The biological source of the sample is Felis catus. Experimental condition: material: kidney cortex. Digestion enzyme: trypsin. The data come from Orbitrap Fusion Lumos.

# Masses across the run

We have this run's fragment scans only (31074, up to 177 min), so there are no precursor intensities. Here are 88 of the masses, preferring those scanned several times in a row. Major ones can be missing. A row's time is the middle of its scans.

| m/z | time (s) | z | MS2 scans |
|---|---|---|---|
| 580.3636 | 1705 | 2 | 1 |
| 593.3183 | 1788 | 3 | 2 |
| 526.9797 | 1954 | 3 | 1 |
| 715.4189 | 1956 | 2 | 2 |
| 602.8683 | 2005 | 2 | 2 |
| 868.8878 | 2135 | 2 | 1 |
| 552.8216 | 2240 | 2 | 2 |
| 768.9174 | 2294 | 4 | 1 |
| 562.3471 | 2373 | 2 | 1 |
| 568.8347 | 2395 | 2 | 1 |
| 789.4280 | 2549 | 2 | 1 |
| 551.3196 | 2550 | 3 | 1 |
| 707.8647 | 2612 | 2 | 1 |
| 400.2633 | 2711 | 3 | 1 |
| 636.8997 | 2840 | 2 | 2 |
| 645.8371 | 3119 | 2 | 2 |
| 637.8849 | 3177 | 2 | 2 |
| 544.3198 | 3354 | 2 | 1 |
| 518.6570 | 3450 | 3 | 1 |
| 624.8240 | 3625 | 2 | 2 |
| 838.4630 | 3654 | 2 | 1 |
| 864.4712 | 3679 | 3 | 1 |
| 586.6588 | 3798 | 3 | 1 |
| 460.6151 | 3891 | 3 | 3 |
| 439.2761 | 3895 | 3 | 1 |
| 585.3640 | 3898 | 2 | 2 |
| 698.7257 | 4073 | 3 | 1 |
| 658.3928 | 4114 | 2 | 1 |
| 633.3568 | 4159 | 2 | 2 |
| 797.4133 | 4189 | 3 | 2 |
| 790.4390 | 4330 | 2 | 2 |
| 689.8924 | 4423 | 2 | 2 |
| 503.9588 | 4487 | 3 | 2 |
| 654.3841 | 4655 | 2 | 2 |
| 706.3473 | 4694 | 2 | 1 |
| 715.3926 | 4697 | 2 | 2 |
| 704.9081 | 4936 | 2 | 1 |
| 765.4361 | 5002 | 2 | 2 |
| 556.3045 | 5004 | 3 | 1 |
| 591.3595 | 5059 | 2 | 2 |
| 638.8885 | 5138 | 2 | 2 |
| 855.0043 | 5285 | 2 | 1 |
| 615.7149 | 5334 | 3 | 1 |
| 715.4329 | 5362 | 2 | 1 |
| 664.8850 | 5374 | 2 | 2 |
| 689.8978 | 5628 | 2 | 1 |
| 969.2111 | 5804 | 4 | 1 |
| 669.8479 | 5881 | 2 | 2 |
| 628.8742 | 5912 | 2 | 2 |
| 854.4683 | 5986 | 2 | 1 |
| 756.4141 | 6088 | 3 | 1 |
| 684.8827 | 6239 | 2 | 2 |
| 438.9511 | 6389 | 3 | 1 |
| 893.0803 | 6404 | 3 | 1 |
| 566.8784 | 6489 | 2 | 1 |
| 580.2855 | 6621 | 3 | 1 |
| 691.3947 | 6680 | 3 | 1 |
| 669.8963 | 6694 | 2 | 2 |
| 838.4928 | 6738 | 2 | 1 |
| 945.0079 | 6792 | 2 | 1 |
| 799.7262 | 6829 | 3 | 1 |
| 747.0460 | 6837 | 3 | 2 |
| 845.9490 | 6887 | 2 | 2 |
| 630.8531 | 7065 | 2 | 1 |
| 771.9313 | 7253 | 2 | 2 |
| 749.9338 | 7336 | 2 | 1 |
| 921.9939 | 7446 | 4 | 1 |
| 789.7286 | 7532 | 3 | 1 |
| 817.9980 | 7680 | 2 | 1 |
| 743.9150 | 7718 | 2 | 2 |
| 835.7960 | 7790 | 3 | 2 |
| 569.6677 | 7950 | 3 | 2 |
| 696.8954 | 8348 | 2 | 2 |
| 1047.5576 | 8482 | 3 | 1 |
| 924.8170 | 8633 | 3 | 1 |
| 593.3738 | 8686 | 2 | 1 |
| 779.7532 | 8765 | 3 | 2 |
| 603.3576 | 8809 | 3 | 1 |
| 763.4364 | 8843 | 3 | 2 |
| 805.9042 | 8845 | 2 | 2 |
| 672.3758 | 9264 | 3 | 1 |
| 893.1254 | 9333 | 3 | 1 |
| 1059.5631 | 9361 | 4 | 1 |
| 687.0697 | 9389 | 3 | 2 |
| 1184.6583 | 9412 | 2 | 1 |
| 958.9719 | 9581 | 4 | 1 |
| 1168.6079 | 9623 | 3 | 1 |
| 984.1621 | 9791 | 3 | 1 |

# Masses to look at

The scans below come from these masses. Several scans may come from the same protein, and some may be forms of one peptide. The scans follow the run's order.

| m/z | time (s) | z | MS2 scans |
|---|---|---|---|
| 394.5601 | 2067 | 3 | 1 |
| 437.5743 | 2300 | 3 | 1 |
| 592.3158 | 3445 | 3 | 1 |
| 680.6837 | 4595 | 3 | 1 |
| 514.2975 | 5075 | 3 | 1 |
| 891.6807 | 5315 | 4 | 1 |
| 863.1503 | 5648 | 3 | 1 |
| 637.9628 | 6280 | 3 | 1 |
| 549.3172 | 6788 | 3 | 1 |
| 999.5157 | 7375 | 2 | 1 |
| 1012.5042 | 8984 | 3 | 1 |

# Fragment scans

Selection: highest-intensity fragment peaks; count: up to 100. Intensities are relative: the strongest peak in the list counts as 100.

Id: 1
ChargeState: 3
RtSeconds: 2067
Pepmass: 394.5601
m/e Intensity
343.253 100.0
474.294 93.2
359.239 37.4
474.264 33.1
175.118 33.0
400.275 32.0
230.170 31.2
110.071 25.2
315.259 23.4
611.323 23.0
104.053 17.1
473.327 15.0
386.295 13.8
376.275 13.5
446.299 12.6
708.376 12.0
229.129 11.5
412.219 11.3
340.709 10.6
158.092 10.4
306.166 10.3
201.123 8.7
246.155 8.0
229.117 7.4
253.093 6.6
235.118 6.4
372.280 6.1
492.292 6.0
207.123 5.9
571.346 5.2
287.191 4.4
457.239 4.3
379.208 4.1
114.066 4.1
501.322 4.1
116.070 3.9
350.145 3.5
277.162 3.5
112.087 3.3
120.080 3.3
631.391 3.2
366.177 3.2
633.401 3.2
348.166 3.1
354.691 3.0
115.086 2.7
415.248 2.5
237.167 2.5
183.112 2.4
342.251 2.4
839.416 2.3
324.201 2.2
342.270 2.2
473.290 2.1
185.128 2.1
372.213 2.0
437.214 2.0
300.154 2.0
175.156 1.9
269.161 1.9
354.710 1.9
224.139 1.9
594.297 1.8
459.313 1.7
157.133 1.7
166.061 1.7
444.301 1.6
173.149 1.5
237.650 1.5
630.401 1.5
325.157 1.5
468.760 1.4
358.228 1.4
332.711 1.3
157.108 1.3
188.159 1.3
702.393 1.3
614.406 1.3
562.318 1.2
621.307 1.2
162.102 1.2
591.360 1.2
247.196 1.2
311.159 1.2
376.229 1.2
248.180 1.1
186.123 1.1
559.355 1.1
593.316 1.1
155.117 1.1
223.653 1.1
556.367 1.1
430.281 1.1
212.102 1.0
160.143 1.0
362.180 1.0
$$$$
Likeliest peptide: [TMT6plex]-LMPHDLAR
Confidence: almost certain
From: Trifunctional enzyme subunit beta, mitochondrial (HADHB, A0ABI7XL76)
Matched peaks:
  175.118 y1+
  246.155 y2+
  359.239 y3+
  474.264 y4+
  611.323 y5+
  306.166 y5++
  708.376 y6+
  354.691 y6++
  839.416 y7+
  343.253 b1+
  474.294 b2+
  571.346 b3+
  354.710 b4++
  412.219 b5++
  468.760 b6++
  157.108 y1-H2O+
  158.092 y1-NH3+
  229.129 y2-NH3+
  457.239 y4-NH3+
  593.316 y5-H2O+
  594.297 y5-NH3+
  315.259 a1+
  446.299 a2+
  157.133 internal-LA-CO
  185.128 internal-LA
  201.123 internal-DL-CO
  207.123 internal-PH-CO
  229.117 internal-DL
  235.118 internal-PH
  253.093 internal-HD
  300.154 internal-DLA
  350.145 internal-PHD
  366.177 internal-HDL
  437.214 internal-HDLA
  104.053 imm(M)
  110.071 imm(H)
  112.087 imm(R-NH3)
  230.170 intact tag

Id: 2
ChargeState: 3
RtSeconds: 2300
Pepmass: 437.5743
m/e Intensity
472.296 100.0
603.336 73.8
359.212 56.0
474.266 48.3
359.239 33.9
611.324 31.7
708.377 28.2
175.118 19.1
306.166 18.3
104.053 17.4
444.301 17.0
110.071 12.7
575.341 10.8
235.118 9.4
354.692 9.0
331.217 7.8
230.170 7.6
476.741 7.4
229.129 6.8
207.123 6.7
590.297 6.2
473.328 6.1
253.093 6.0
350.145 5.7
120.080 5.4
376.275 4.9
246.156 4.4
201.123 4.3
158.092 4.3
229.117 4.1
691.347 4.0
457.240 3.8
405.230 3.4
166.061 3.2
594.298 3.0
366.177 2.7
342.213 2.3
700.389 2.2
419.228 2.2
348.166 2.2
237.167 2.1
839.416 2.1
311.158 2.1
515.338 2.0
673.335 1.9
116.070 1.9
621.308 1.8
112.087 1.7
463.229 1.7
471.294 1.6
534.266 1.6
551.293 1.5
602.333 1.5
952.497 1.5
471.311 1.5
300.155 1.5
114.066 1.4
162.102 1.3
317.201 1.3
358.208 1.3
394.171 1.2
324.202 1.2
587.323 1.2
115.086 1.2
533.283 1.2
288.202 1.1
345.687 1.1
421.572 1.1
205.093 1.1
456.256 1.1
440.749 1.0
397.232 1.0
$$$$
Against scan 1, this peptide measures about 129.04 Da heavier. Shared peaks include scan 1's y2+, y3+, y4+, y5+, y5++, y6+, y6++ and y7+. Moved by the same mass, divided by the ion's charge: that scan's b1+ to 472.296 (b2+ here), b2+ to 603.336 (b3+ here), b3+ to 700.389 (b4+ here), b4++ to 419.228 (b5++ here), b5++ to 476.741 (b6++ here).
Likeliest peptide: [TMT6plex]-ELMPHDLAR
Confidence: almost certain
From: Trifunctional enzyme subunit beta, mitochondrial (HADHB, A0ABI7XL76)
Matched peaks:
  175.118 y1+
  246.156 y2+
  359.239 y3+
  474.266 y4+
  611.324 y5+
  306.166 y5++
  708.377 y6+
  354.692 y6++
  839.416 y7+
  952.497 y8+
  359.212 b1+
  472.296 b2+
  603.336 b3+
  700.389 b4+
  419.228 b5++
  476.741 b6++
  533.283 b7++
  158.092 y1-NH3+
  229.129 y2-NH3+
  342.213 y3-NH3+
  456.256 y4-H2O+
  457.240 y4-NH3+
  594.298 y5-NH3+
  691.347 y6-NH3+
  345.687 y6-H2O++
  331.217 a1+
  444.301 a2+
  575.341 a3+
  201.123 internal-DL-CO
  207.123 internal-PH-CO
  229.117 internal-DL
  235.118 internal-PH
  253.093 internal-HD
  300.155 internal-DLA
  350.145 internal-PHD
  366.177 internal-HDL
  463.229 internal-PHDL
  534.266 internal-PHDLA
  104.053 imm(M)
  110.071 imm(H)
  112.087 imm(R-NH3)
  230.170 intact tag

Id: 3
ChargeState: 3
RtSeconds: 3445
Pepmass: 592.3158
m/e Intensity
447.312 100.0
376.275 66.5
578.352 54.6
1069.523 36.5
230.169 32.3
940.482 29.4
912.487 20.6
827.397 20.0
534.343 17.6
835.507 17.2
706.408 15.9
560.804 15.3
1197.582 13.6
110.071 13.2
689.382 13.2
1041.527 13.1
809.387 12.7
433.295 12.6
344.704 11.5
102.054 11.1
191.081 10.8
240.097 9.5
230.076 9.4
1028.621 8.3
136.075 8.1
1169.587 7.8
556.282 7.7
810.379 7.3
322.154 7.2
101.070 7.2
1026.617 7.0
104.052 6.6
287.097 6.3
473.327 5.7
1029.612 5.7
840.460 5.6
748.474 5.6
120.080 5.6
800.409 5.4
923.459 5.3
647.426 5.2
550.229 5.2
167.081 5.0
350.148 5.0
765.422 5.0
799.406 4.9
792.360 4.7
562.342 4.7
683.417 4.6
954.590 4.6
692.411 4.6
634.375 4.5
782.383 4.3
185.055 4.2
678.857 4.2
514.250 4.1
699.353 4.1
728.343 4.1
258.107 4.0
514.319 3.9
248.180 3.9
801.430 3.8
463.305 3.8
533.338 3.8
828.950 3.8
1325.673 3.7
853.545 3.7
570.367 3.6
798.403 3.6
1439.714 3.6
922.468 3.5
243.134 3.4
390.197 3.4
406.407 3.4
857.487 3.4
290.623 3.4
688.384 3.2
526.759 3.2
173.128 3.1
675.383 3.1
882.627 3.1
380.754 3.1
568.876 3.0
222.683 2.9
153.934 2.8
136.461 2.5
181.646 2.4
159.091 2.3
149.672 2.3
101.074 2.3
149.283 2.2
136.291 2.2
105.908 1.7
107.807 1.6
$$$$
Likeliest peptide: DNGIRPSSLEQMAK[TMT6plex]
Confidence: almost certain
From: Trifunctional enzyme subunit beta, mitochondrial (HADHB, A0ABI7XL76)
Matched peaks:
  376.275 y1+
  447.312 y2+
  578.352 y3+
  706.408 y4+
  688.384 y10++
  230.076 b2+
  287.097 b3+
  556.282 b5+
  827.397 b8+
  940.482 b9+
  1069.523 b10+
  1197.582 b11+
  689.382 y4-NH3+
  809.387 b8-H2O+
  810.379 b8-NH3+
  922.468 b9-H2O+
  923.459 b9-NH3+
  799.406 a8+
  912.487 a9+
  1041.527 a10+
  1169.587 a11+
  240.097 internal-EQ-H2O
  243.134 internal-LE
  258.107 internal-EQ
  514.250 internal-PSSLE
  101.070 imm(Q)
  102.054 imm(E)
  104.052 imm(M)
  230.169 intact tag

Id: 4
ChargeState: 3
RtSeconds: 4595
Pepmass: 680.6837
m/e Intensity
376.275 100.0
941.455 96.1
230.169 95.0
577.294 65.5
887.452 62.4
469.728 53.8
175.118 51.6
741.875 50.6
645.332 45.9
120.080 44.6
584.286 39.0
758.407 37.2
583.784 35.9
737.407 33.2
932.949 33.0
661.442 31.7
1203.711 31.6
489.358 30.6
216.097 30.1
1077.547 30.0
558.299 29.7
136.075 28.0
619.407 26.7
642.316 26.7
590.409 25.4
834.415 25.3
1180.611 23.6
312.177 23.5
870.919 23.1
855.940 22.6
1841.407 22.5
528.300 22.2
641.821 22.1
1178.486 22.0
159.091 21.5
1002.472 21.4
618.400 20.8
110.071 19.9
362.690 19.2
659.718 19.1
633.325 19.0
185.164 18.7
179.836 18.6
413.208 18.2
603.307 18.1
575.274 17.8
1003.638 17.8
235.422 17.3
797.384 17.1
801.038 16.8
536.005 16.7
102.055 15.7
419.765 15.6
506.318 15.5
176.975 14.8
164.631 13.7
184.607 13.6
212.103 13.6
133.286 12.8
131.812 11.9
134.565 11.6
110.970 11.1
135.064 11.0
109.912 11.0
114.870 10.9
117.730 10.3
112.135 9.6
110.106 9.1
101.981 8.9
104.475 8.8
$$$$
Likeliest peptide: [TMT6plex]-AFTGREFDELSPSAQR
Confidence: highly likely
From: Sarcoplasmic/endoplasmic reticulum calcium ATPase 2 (ATP2A2, Q00779)
Matched peaks:
  175.118 y1+
  558.299 y5+
  645.332 y6+
  758.407 y7+
  887.452 y8+
  1002.472 y9+
  575.274 y10++
  577.294 b8++
  641.821 b9++
  741.875 b11++
  102.055 imm(E)
  120.080 imm(F)
  230.169 intact tag

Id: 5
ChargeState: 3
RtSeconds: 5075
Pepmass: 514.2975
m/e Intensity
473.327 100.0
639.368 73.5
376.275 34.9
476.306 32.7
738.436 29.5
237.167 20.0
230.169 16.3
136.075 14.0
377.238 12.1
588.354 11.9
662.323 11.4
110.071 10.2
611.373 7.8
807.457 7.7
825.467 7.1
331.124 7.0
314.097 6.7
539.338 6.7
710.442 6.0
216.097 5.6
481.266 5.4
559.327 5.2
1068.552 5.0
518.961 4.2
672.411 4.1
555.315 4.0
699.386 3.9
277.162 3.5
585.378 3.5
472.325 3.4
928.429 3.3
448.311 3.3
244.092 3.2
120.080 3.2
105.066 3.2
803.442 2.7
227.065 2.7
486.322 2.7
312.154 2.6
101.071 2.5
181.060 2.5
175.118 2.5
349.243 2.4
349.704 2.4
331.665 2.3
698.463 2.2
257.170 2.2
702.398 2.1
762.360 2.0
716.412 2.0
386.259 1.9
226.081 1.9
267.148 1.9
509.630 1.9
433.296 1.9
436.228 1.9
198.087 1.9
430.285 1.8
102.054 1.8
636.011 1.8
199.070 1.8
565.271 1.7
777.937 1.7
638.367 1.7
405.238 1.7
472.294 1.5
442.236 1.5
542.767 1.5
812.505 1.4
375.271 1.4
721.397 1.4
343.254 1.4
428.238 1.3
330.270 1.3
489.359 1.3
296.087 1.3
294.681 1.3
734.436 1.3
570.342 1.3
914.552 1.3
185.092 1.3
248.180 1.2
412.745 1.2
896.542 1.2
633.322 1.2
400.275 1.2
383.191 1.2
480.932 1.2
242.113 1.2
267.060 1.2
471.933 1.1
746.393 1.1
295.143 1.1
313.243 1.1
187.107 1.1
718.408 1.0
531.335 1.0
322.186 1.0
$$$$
Likeliest peptide: [TMT6plex]-FVYVSQDPK[TMT6plex]
Confidence: almost certain
From: Trifunctional enzyme subunit beta, mitochondrial (HADHB, A0ABI7XL76)
Matched peaks:
  376.275 y1+
  473.327 y2+
  237.167 y2++
  588.354 y3+
  294.681 y3++
  716.412 y4+
  803.442 y5+
  377.238 b1+
  476.306 b2+
  639.368 b3+
  738.436 b4+
  825.467 b5+
  1068.552 b7+
  570.342 y3-H2O+
  699.386 y4-NH3+
  349.704 y4-H2O++
  807.457 b5-H2O+
  349.243 a1+
  448.311 a2+
  611.373 a3+
  710.442 a4+
  187.107 internal-VS
  198.087 internal-SQ-H2O
  216.097 internal-SQ
  244.092 internal-QD
  331.124 internal-SQD
  101.071 imm(Q)
  120.080 imm(F)
  136.075 imm(Y)
  230.169 intact tag

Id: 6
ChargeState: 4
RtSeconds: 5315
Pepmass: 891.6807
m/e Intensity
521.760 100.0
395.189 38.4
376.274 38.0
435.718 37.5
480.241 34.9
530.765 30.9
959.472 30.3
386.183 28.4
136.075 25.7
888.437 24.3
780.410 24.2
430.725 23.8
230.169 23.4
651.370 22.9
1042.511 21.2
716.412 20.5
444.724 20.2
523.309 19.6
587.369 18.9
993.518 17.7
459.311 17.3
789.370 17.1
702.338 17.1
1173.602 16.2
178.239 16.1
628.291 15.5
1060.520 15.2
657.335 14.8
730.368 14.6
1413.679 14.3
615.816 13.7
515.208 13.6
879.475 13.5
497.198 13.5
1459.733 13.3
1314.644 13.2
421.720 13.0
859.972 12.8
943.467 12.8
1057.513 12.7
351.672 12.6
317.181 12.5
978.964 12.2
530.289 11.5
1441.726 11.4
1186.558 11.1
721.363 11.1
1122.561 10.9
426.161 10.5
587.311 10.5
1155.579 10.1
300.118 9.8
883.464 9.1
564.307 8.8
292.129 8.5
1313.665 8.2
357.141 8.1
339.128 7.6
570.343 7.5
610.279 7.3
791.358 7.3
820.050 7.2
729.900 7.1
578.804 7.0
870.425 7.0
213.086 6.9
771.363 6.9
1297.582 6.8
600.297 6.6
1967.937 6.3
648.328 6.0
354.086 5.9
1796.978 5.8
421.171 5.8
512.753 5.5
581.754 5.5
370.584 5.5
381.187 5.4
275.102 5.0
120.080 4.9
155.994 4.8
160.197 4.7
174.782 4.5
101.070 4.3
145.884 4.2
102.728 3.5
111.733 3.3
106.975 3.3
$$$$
Likeliest peptide: [TMT6plex]-YHGDSVATLGTQPDSGSAIYQENYEQM[Oxidation]K[TMT6plex]
Confidence: almost certain
From: methylcrotonoyl-CoA carboxylase (MCCC2, A0ABI8ABF5)
Matched peaks:
  376.274 y1+
  523.309 y2+
  651.370 y3+
  780.410 y4+
  943.467 y5+
  1057.513 y6+
  1186.558 y7+
  530.289 b2+
  587.311 b3+
  702.338 b4+
  351.672 b4++
  789.370 b5+
  395.189 b5++
  888.437 b6+
  444.724 b6++
  959.472 b7+
  480.241 b7++
  1060.520 b8+
  530.765 b8++
  1173.602 b9+
  615.816 b10++
  1459.733 b12+
  730.368 b12++
  459.311 y2-CH4SO+
  587.369 y3-CH4SO+
  716.412 y4-CH4SO+
  879.475 y5-CH4SO+
  993.518 y6-CH4SO+
  1122.561 y7-CH4SO+
  1297.582 y8-NH3+
  1413.679 y9-CH4SO+
  771.363 b5-H2O+
  386.183 b5-H2O++
  870.425 b6-H2O+
  435.718 b6-H2O++
  1042.511 b8-H2O+
  521.760 b8-H2O++
  1313.665 b11-H2O+
  657.335 b11-H2O++
  1441.726 b12-H2O+
  721.363 b12-H2O++
  978.964 b18-NH3++
  213.086 internal-PD
  292.129 internal-YQ
  300.118 internal-PDS
  357.141 internal-PDSG
  421.171 internal-YQE
  515.208 internal-PDSGSA
  101.070 imm(Q)
  136.075 imm(Y)
  230.169 intact tag

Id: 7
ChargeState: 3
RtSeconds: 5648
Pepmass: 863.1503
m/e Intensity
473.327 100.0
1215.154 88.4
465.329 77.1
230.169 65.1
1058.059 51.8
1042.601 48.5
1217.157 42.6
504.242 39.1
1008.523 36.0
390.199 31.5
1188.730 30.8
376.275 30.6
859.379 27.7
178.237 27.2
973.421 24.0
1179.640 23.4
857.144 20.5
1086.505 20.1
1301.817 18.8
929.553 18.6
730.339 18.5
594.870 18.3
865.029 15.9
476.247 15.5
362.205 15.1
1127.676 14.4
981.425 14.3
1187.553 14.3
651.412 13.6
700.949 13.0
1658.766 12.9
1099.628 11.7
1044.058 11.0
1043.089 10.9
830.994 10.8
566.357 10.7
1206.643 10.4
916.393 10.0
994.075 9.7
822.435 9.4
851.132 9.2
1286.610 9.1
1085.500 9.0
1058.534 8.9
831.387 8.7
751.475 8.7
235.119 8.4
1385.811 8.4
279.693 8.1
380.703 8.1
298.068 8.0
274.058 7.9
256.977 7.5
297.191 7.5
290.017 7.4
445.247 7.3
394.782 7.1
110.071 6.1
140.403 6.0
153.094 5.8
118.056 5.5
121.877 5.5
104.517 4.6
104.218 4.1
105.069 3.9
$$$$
Likeliest peptide: [TMT6plex]-C[Carbamidomethyl]NPEEGGITVLGSDK[TMT6plex]VPK[TMT6plex]
Confidence: almost certain
From: Kynurenine 3-monooxygenase (KMO, A0ABI7WF44)
Matched peaks:
  376.275 y1+
  473.327 y2+
  465.329 y4++
  566.357 y6++
  1188.730 y7+
  594.870 y7++
  1301.817 y8+
  651.412 y8++
  700.949 y9++
  751.475 y10++
  865.029 y13++
  929.553 y14++
  994.075 y15++
  1042.601 y16++
  1099.628 y17++
  390.199 b1+
  504.242 b2+
  730.339 b4+
  859.379 b5+
  916.393 b6+
  973.421 b7+
  1086.505 b8+
  1187.553 b9+
  1286.610 b10+
  1008.523 b15++
  1058.059 b16++
  362.205 a1+
  476.247 a2+
  831.387 a5+
  857.144 prec-H2O+++
  230.169 intact tag

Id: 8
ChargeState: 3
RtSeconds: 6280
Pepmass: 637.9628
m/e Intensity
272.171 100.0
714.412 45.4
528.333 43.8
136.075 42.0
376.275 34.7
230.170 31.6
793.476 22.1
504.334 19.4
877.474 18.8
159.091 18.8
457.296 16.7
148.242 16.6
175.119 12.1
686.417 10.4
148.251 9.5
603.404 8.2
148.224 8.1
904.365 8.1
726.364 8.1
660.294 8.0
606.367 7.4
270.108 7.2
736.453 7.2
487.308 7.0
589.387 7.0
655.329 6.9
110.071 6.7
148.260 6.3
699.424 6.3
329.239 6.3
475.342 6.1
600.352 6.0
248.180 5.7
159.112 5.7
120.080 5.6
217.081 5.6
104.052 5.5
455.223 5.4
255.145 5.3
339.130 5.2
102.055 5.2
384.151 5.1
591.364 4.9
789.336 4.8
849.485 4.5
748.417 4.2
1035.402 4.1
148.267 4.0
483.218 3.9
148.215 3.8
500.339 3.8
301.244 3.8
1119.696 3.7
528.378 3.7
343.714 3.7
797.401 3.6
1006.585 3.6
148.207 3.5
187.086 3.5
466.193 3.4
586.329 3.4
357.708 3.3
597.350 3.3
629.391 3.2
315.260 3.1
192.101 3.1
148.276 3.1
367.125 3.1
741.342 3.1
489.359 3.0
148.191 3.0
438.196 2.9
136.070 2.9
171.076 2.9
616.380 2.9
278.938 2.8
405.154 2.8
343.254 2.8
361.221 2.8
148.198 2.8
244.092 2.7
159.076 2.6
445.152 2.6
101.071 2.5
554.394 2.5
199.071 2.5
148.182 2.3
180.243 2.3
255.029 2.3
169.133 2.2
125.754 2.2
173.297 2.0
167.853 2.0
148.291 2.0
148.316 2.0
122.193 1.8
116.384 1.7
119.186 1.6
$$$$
Likeliest peptide: [TMT6plex]-VQAWYMDESADDPR
Confidence: almost certain
From: Acireductone dioxygenase (ADI1, A0ABI7VQ95)
Matched peaks:
  175.119 y1+
  272.171 y2+
  660.294 y6+
  789.336 y7+
  904.365 y8+
  1035.402 y9+
  329.239 b1+
  457.296 b2+
  528.333 b3+
  714.412 b4+
  877.474 b5+
  255.145 y2-NH3+
  301.244 a1+
  500.339 a3+
  686.417 a4+
  849.485 a5+
  159.076 internal-SA
  199.071 internal-ES-H2O
  217.081 internal-ES
  101.071 imm(Q)
  102.055 imm(E)
  104.052 imm(M)
  136.075 imm(Y)
  159.091 imm(W)
  230.170 intact tag

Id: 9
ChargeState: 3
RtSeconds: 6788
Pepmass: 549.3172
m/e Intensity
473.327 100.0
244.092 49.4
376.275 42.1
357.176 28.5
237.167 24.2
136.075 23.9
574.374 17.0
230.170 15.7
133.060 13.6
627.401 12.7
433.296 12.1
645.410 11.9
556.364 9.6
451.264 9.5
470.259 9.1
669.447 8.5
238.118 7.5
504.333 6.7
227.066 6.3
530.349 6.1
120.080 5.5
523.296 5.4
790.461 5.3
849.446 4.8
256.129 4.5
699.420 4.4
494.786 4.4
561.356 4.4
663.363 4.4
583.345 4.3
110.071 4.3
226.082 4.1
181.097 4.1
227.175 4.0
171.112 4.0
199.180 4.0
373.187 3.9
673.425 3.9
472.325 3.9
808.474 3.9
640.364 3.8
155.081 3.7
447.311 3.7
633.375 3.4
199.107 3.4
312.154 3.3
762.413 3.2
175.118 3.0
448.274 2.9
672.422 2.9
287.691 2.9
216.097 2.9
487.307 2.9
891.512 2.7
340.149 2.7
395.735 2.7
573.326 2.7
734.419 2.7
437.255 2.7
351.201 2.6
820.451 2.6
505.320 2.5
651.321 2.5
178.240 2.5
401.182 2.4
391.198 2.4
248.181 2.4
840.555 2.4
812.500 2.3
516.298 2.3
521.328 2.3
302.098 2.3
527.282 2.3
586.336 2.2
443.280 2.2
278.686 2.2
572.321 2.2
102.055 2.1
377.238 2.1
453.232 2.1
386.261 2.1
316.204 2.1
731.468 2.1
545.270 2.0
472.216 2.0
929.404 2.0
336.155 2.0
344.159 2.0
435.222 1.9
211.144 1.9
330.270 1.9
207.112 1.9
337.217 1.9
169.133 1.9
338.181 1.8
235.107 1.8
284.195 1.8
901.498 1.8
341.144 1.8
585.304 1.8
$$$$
Likeliest peptide: DQLLLGPTYATPK[TMT6plex]
Confidence: almost certain
From: Trifunctional enzyme subunit beta, mitochondrial (HADHB, A0ABI7XL76)
Matched peaks:
  376.275 y1+
  473.327 y2+
  237.167 y2++
  574.374 y3+
  287.691 y3++
  645.410 y4+
  808.474 y5+
  244.092 b2+
  357.176 b3+
  470.259 b4+
  583.345 b5+
  640.364 b6+
  556.364 y3-H2O+
  278.686 y3-H2O++
  627.401 y4-H2O+
  790.461 y5-H2O+
  395.735 y5-H2O++
  891.512 y6-H2O+
  494.786 y7-H2O++
  523.296 y8-H2O++
  226.082 b2-H2O+
  227.066 b2-NH3+
  340.149 b3-NH3+
  453.232 b4-NH3+
  820.451 b8-H2O+
  216.097 a2+
  155.081 internal-GP
  171.112 internal-LG
  181.097 internal-PT-H2O
  199.107 internal-PT
  199.180 internal-LL-CO
  207.112 internal-YA-CO
  227.175 internal-LL
  235.107 internal-YA
  238.118 internal-GPT-H2O
  256.129 internal-GPT
  284.195 internal-LLG
  336.155 internal-TYA
  136.075 imm(Y)
  230.170 intact tag

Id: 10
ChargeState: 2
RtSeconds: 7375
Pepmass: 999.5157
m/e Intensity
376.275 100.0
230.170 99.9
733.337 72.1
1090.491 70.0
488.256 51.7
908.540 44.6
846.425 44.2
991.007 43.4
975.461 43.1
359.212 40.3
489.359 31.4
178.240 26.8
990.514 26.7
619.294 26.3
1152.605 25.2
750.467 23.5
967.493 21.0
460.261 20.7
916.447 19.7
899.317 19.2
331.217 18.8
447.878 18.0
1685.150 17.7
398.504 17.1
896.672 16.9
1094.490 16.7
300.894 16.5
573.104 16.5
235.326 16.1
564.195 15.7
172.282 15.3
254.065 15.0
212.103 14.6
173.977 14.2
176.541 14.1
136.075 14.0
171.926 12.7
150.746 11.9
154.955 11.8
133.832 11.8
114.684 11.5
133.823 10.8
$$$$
Likeliest peptide: [TMT6plex]-EEMNLEDSANFIK[TMT6plex]
Confidence: almost certain
From: Sarcoplasmic/endoplasmic reticulum calcium ATPase 2 (ATP2A2, Q00779)
Matched peaks:
  376.275 y1+
  489.359 y2+
  750.467 y4+
  908.540 y6+
  1152.605 y8+
  359.212 b1+
  488.256 b2+
  619.294 b3+
  733.337 b4+
  846.425 b5+
  975.461 b6+
  1090.491 b7+
  331.217 a1+
  460.261 a2+
  990.514 prec-H2O++
  991.007 prec-NH3++
  230.170 intact tag

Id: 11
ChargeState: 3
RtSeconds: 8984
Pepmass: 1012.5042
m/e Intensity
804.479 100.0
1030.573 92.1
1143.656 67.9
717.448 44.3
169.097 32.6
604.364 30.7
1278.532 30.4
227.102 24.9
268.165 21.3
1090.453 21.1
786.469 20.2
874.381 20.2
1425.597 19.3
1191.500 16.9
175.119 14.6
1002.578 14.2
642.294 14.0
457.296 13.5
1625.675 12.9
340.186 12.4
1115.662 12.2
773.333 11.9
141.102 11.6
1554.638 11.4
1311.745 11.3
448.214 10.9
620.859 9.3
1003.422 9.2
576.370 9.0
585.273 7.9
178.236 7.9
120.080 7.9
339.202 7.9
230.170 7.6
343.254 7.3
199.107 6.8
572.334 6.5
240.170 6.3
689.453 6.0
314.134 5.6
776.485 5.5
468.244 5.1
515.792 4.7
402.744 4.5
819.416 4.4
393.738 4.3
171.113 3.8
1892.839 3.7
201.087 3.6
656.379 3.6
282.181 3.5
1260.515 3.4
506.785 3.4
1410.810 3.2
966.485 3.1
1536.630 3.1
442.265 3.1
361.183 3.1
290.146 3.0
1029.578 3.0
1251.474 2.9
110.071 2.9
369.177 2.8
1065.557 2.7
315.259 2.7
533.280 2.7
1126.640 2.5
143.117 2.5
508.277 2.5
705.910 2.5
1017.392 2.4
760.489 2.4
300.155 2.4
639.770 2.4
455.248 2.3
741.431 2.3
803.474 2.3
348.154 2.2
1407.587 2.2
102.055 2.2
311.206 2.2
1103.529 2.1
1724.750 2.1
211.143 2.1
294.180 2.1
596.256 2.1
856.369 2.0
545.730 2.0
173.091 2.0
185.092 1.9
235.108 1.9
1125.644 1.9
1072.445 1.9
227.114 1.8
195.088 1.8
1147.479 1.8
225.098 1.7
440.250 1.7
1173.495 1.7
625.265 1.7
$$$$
Likeliest peptide: [TMT6plex]-LNFLSPELPAVAEFSTSETMGHSADR
Confidence: almost certain
From: Trifunctional enzyme subunit beta, mitochondrial (HADHB, A0ABI7XL76)
Matched peaks:
  175.119 y1+
  290.146 y2+
  361.183 y3+
  448.214 y4+
  585.273 y5+
  642.294 y6+
  773.333 y7+
  874.381 y8+
  1003.422 y9+
  1090.453 y10+
  545.730 y10++
  1191.500 y11+
  596.256 y11++
  1278.532 y12+
  639.770 y12++
  1425.597 y13+
  1554.638 y14+
  1625.675 y15+
  1724.750 y16+
  1892.839 y18+
  343.254 b1+
  457.296 b2+
  604.364 b3+
  717.448 b4+
  804.479 b5+
  1030.573 b7+
  1143.656 b8+
  1311.745 b10+
  1410.810 b11+
  625.265 y6-NH3+
  856.369 y8-H2O+
  1072.445 y10-H2O+
  1173.495 y11-H2O+
  1260.515 y12-H2O+
  1407.587 y13-H2O+
  1536.630 y14-H2O+
  786.469 b5-H2O+
  1125.644 b8-H2O+
  1126.640 b8-NH3+
  315.259 a1+
  576.370 a3+
  689.453 a4+
  776.485 a5+
  1002.578 a7+
  1115.662 a8+
  141.102 internal-PA-CO
  143.117 internal-AV-CO
  169.097 internal-PA
  171.113 internal-AV
  173.091 internal-AE-CO
  185.092 internal-SP
  195.088 internal-GH
  199.107 internal-PE-CO
  201.087 internal-AE
  211.143 internal-LP
  225.098 internal-HS
  227.102 internal-PE
  235.108 internal-FS
  268.165 internal-PAV
  282.181 internal-LPA
  300.155 internal-VAE
  314.134 internal-SPE
  339.202 internal-PAVA
  340.186 internal-PEL
  348.154 internal-AEF
  468.244 internal-PAVAE
  508.277 internal-PELPA
  102.055 imm(E)
  110.071 imm(H)
  120.080 imm(F)
  230.170 intact tag

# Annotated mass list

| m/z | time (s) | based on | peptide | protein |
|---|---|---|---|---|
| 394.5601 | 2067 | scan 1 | [TMT6plex]-LMPHDLAR | HADHB |
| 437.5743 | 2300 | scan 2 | [TMT6plex]-ELMPHDLAR | HADHB |
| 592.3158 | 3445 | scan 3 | DNGIRPSSLEQMAK[TMT6plex] | HADHB |
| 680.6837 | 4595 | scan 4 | [TMT6plex]-AFTGREFDELSPSAQR | ATP2A2 |
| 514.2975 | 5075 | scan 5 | [TMT6plex]-FVYVSQDPK[TMT6plex] | HADHB |
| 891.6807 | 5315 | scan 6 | [TMT6plex]-YHGDSVATLGTQPDSGSAIYQENYEQM[Oxidation]K[TMT6plex] | MCCC2 |
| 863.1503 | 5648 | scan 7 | [TMT6plex]-C[Carbamidomethyl]NPEEGGITVLGSDK[TMT6plex]VPK[TMT6plex] | KMO |
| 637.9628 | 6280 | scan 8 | [TMT6plex]-VQAWYMDESADDPR | ADI1 |
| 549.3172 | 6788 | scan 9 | DQLLLGPTYATPK[TMT6plex] | HADHB |
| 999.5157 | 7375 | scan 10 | [TMT6plex]-EEMNLEDSANFIK[TMT6plex] | ATP2A2 |
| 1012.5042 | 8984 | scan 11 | [TMT6plex]-LNFLSPELPAVAEFSTSETMGHSADR | HADHB |

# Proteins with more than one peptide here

- Scans 1, 2, 3, 5, 9 and 11: 6 peptides of Trifunctional enzyme subunit beta, mitochondrial (HADHB, A0ABI7XL76). These scans cover residues 108-116, 239-264, 313-326 and 375-396 of its 509 residues.
- Scans 4 and 10: 2 peptides of Sarcoplasmic/endoplasmic reticulum calcium ATPase 2 (ATP2A2, Q00779). These scans cover residues 573-585 and 651-666 of its 997 residues.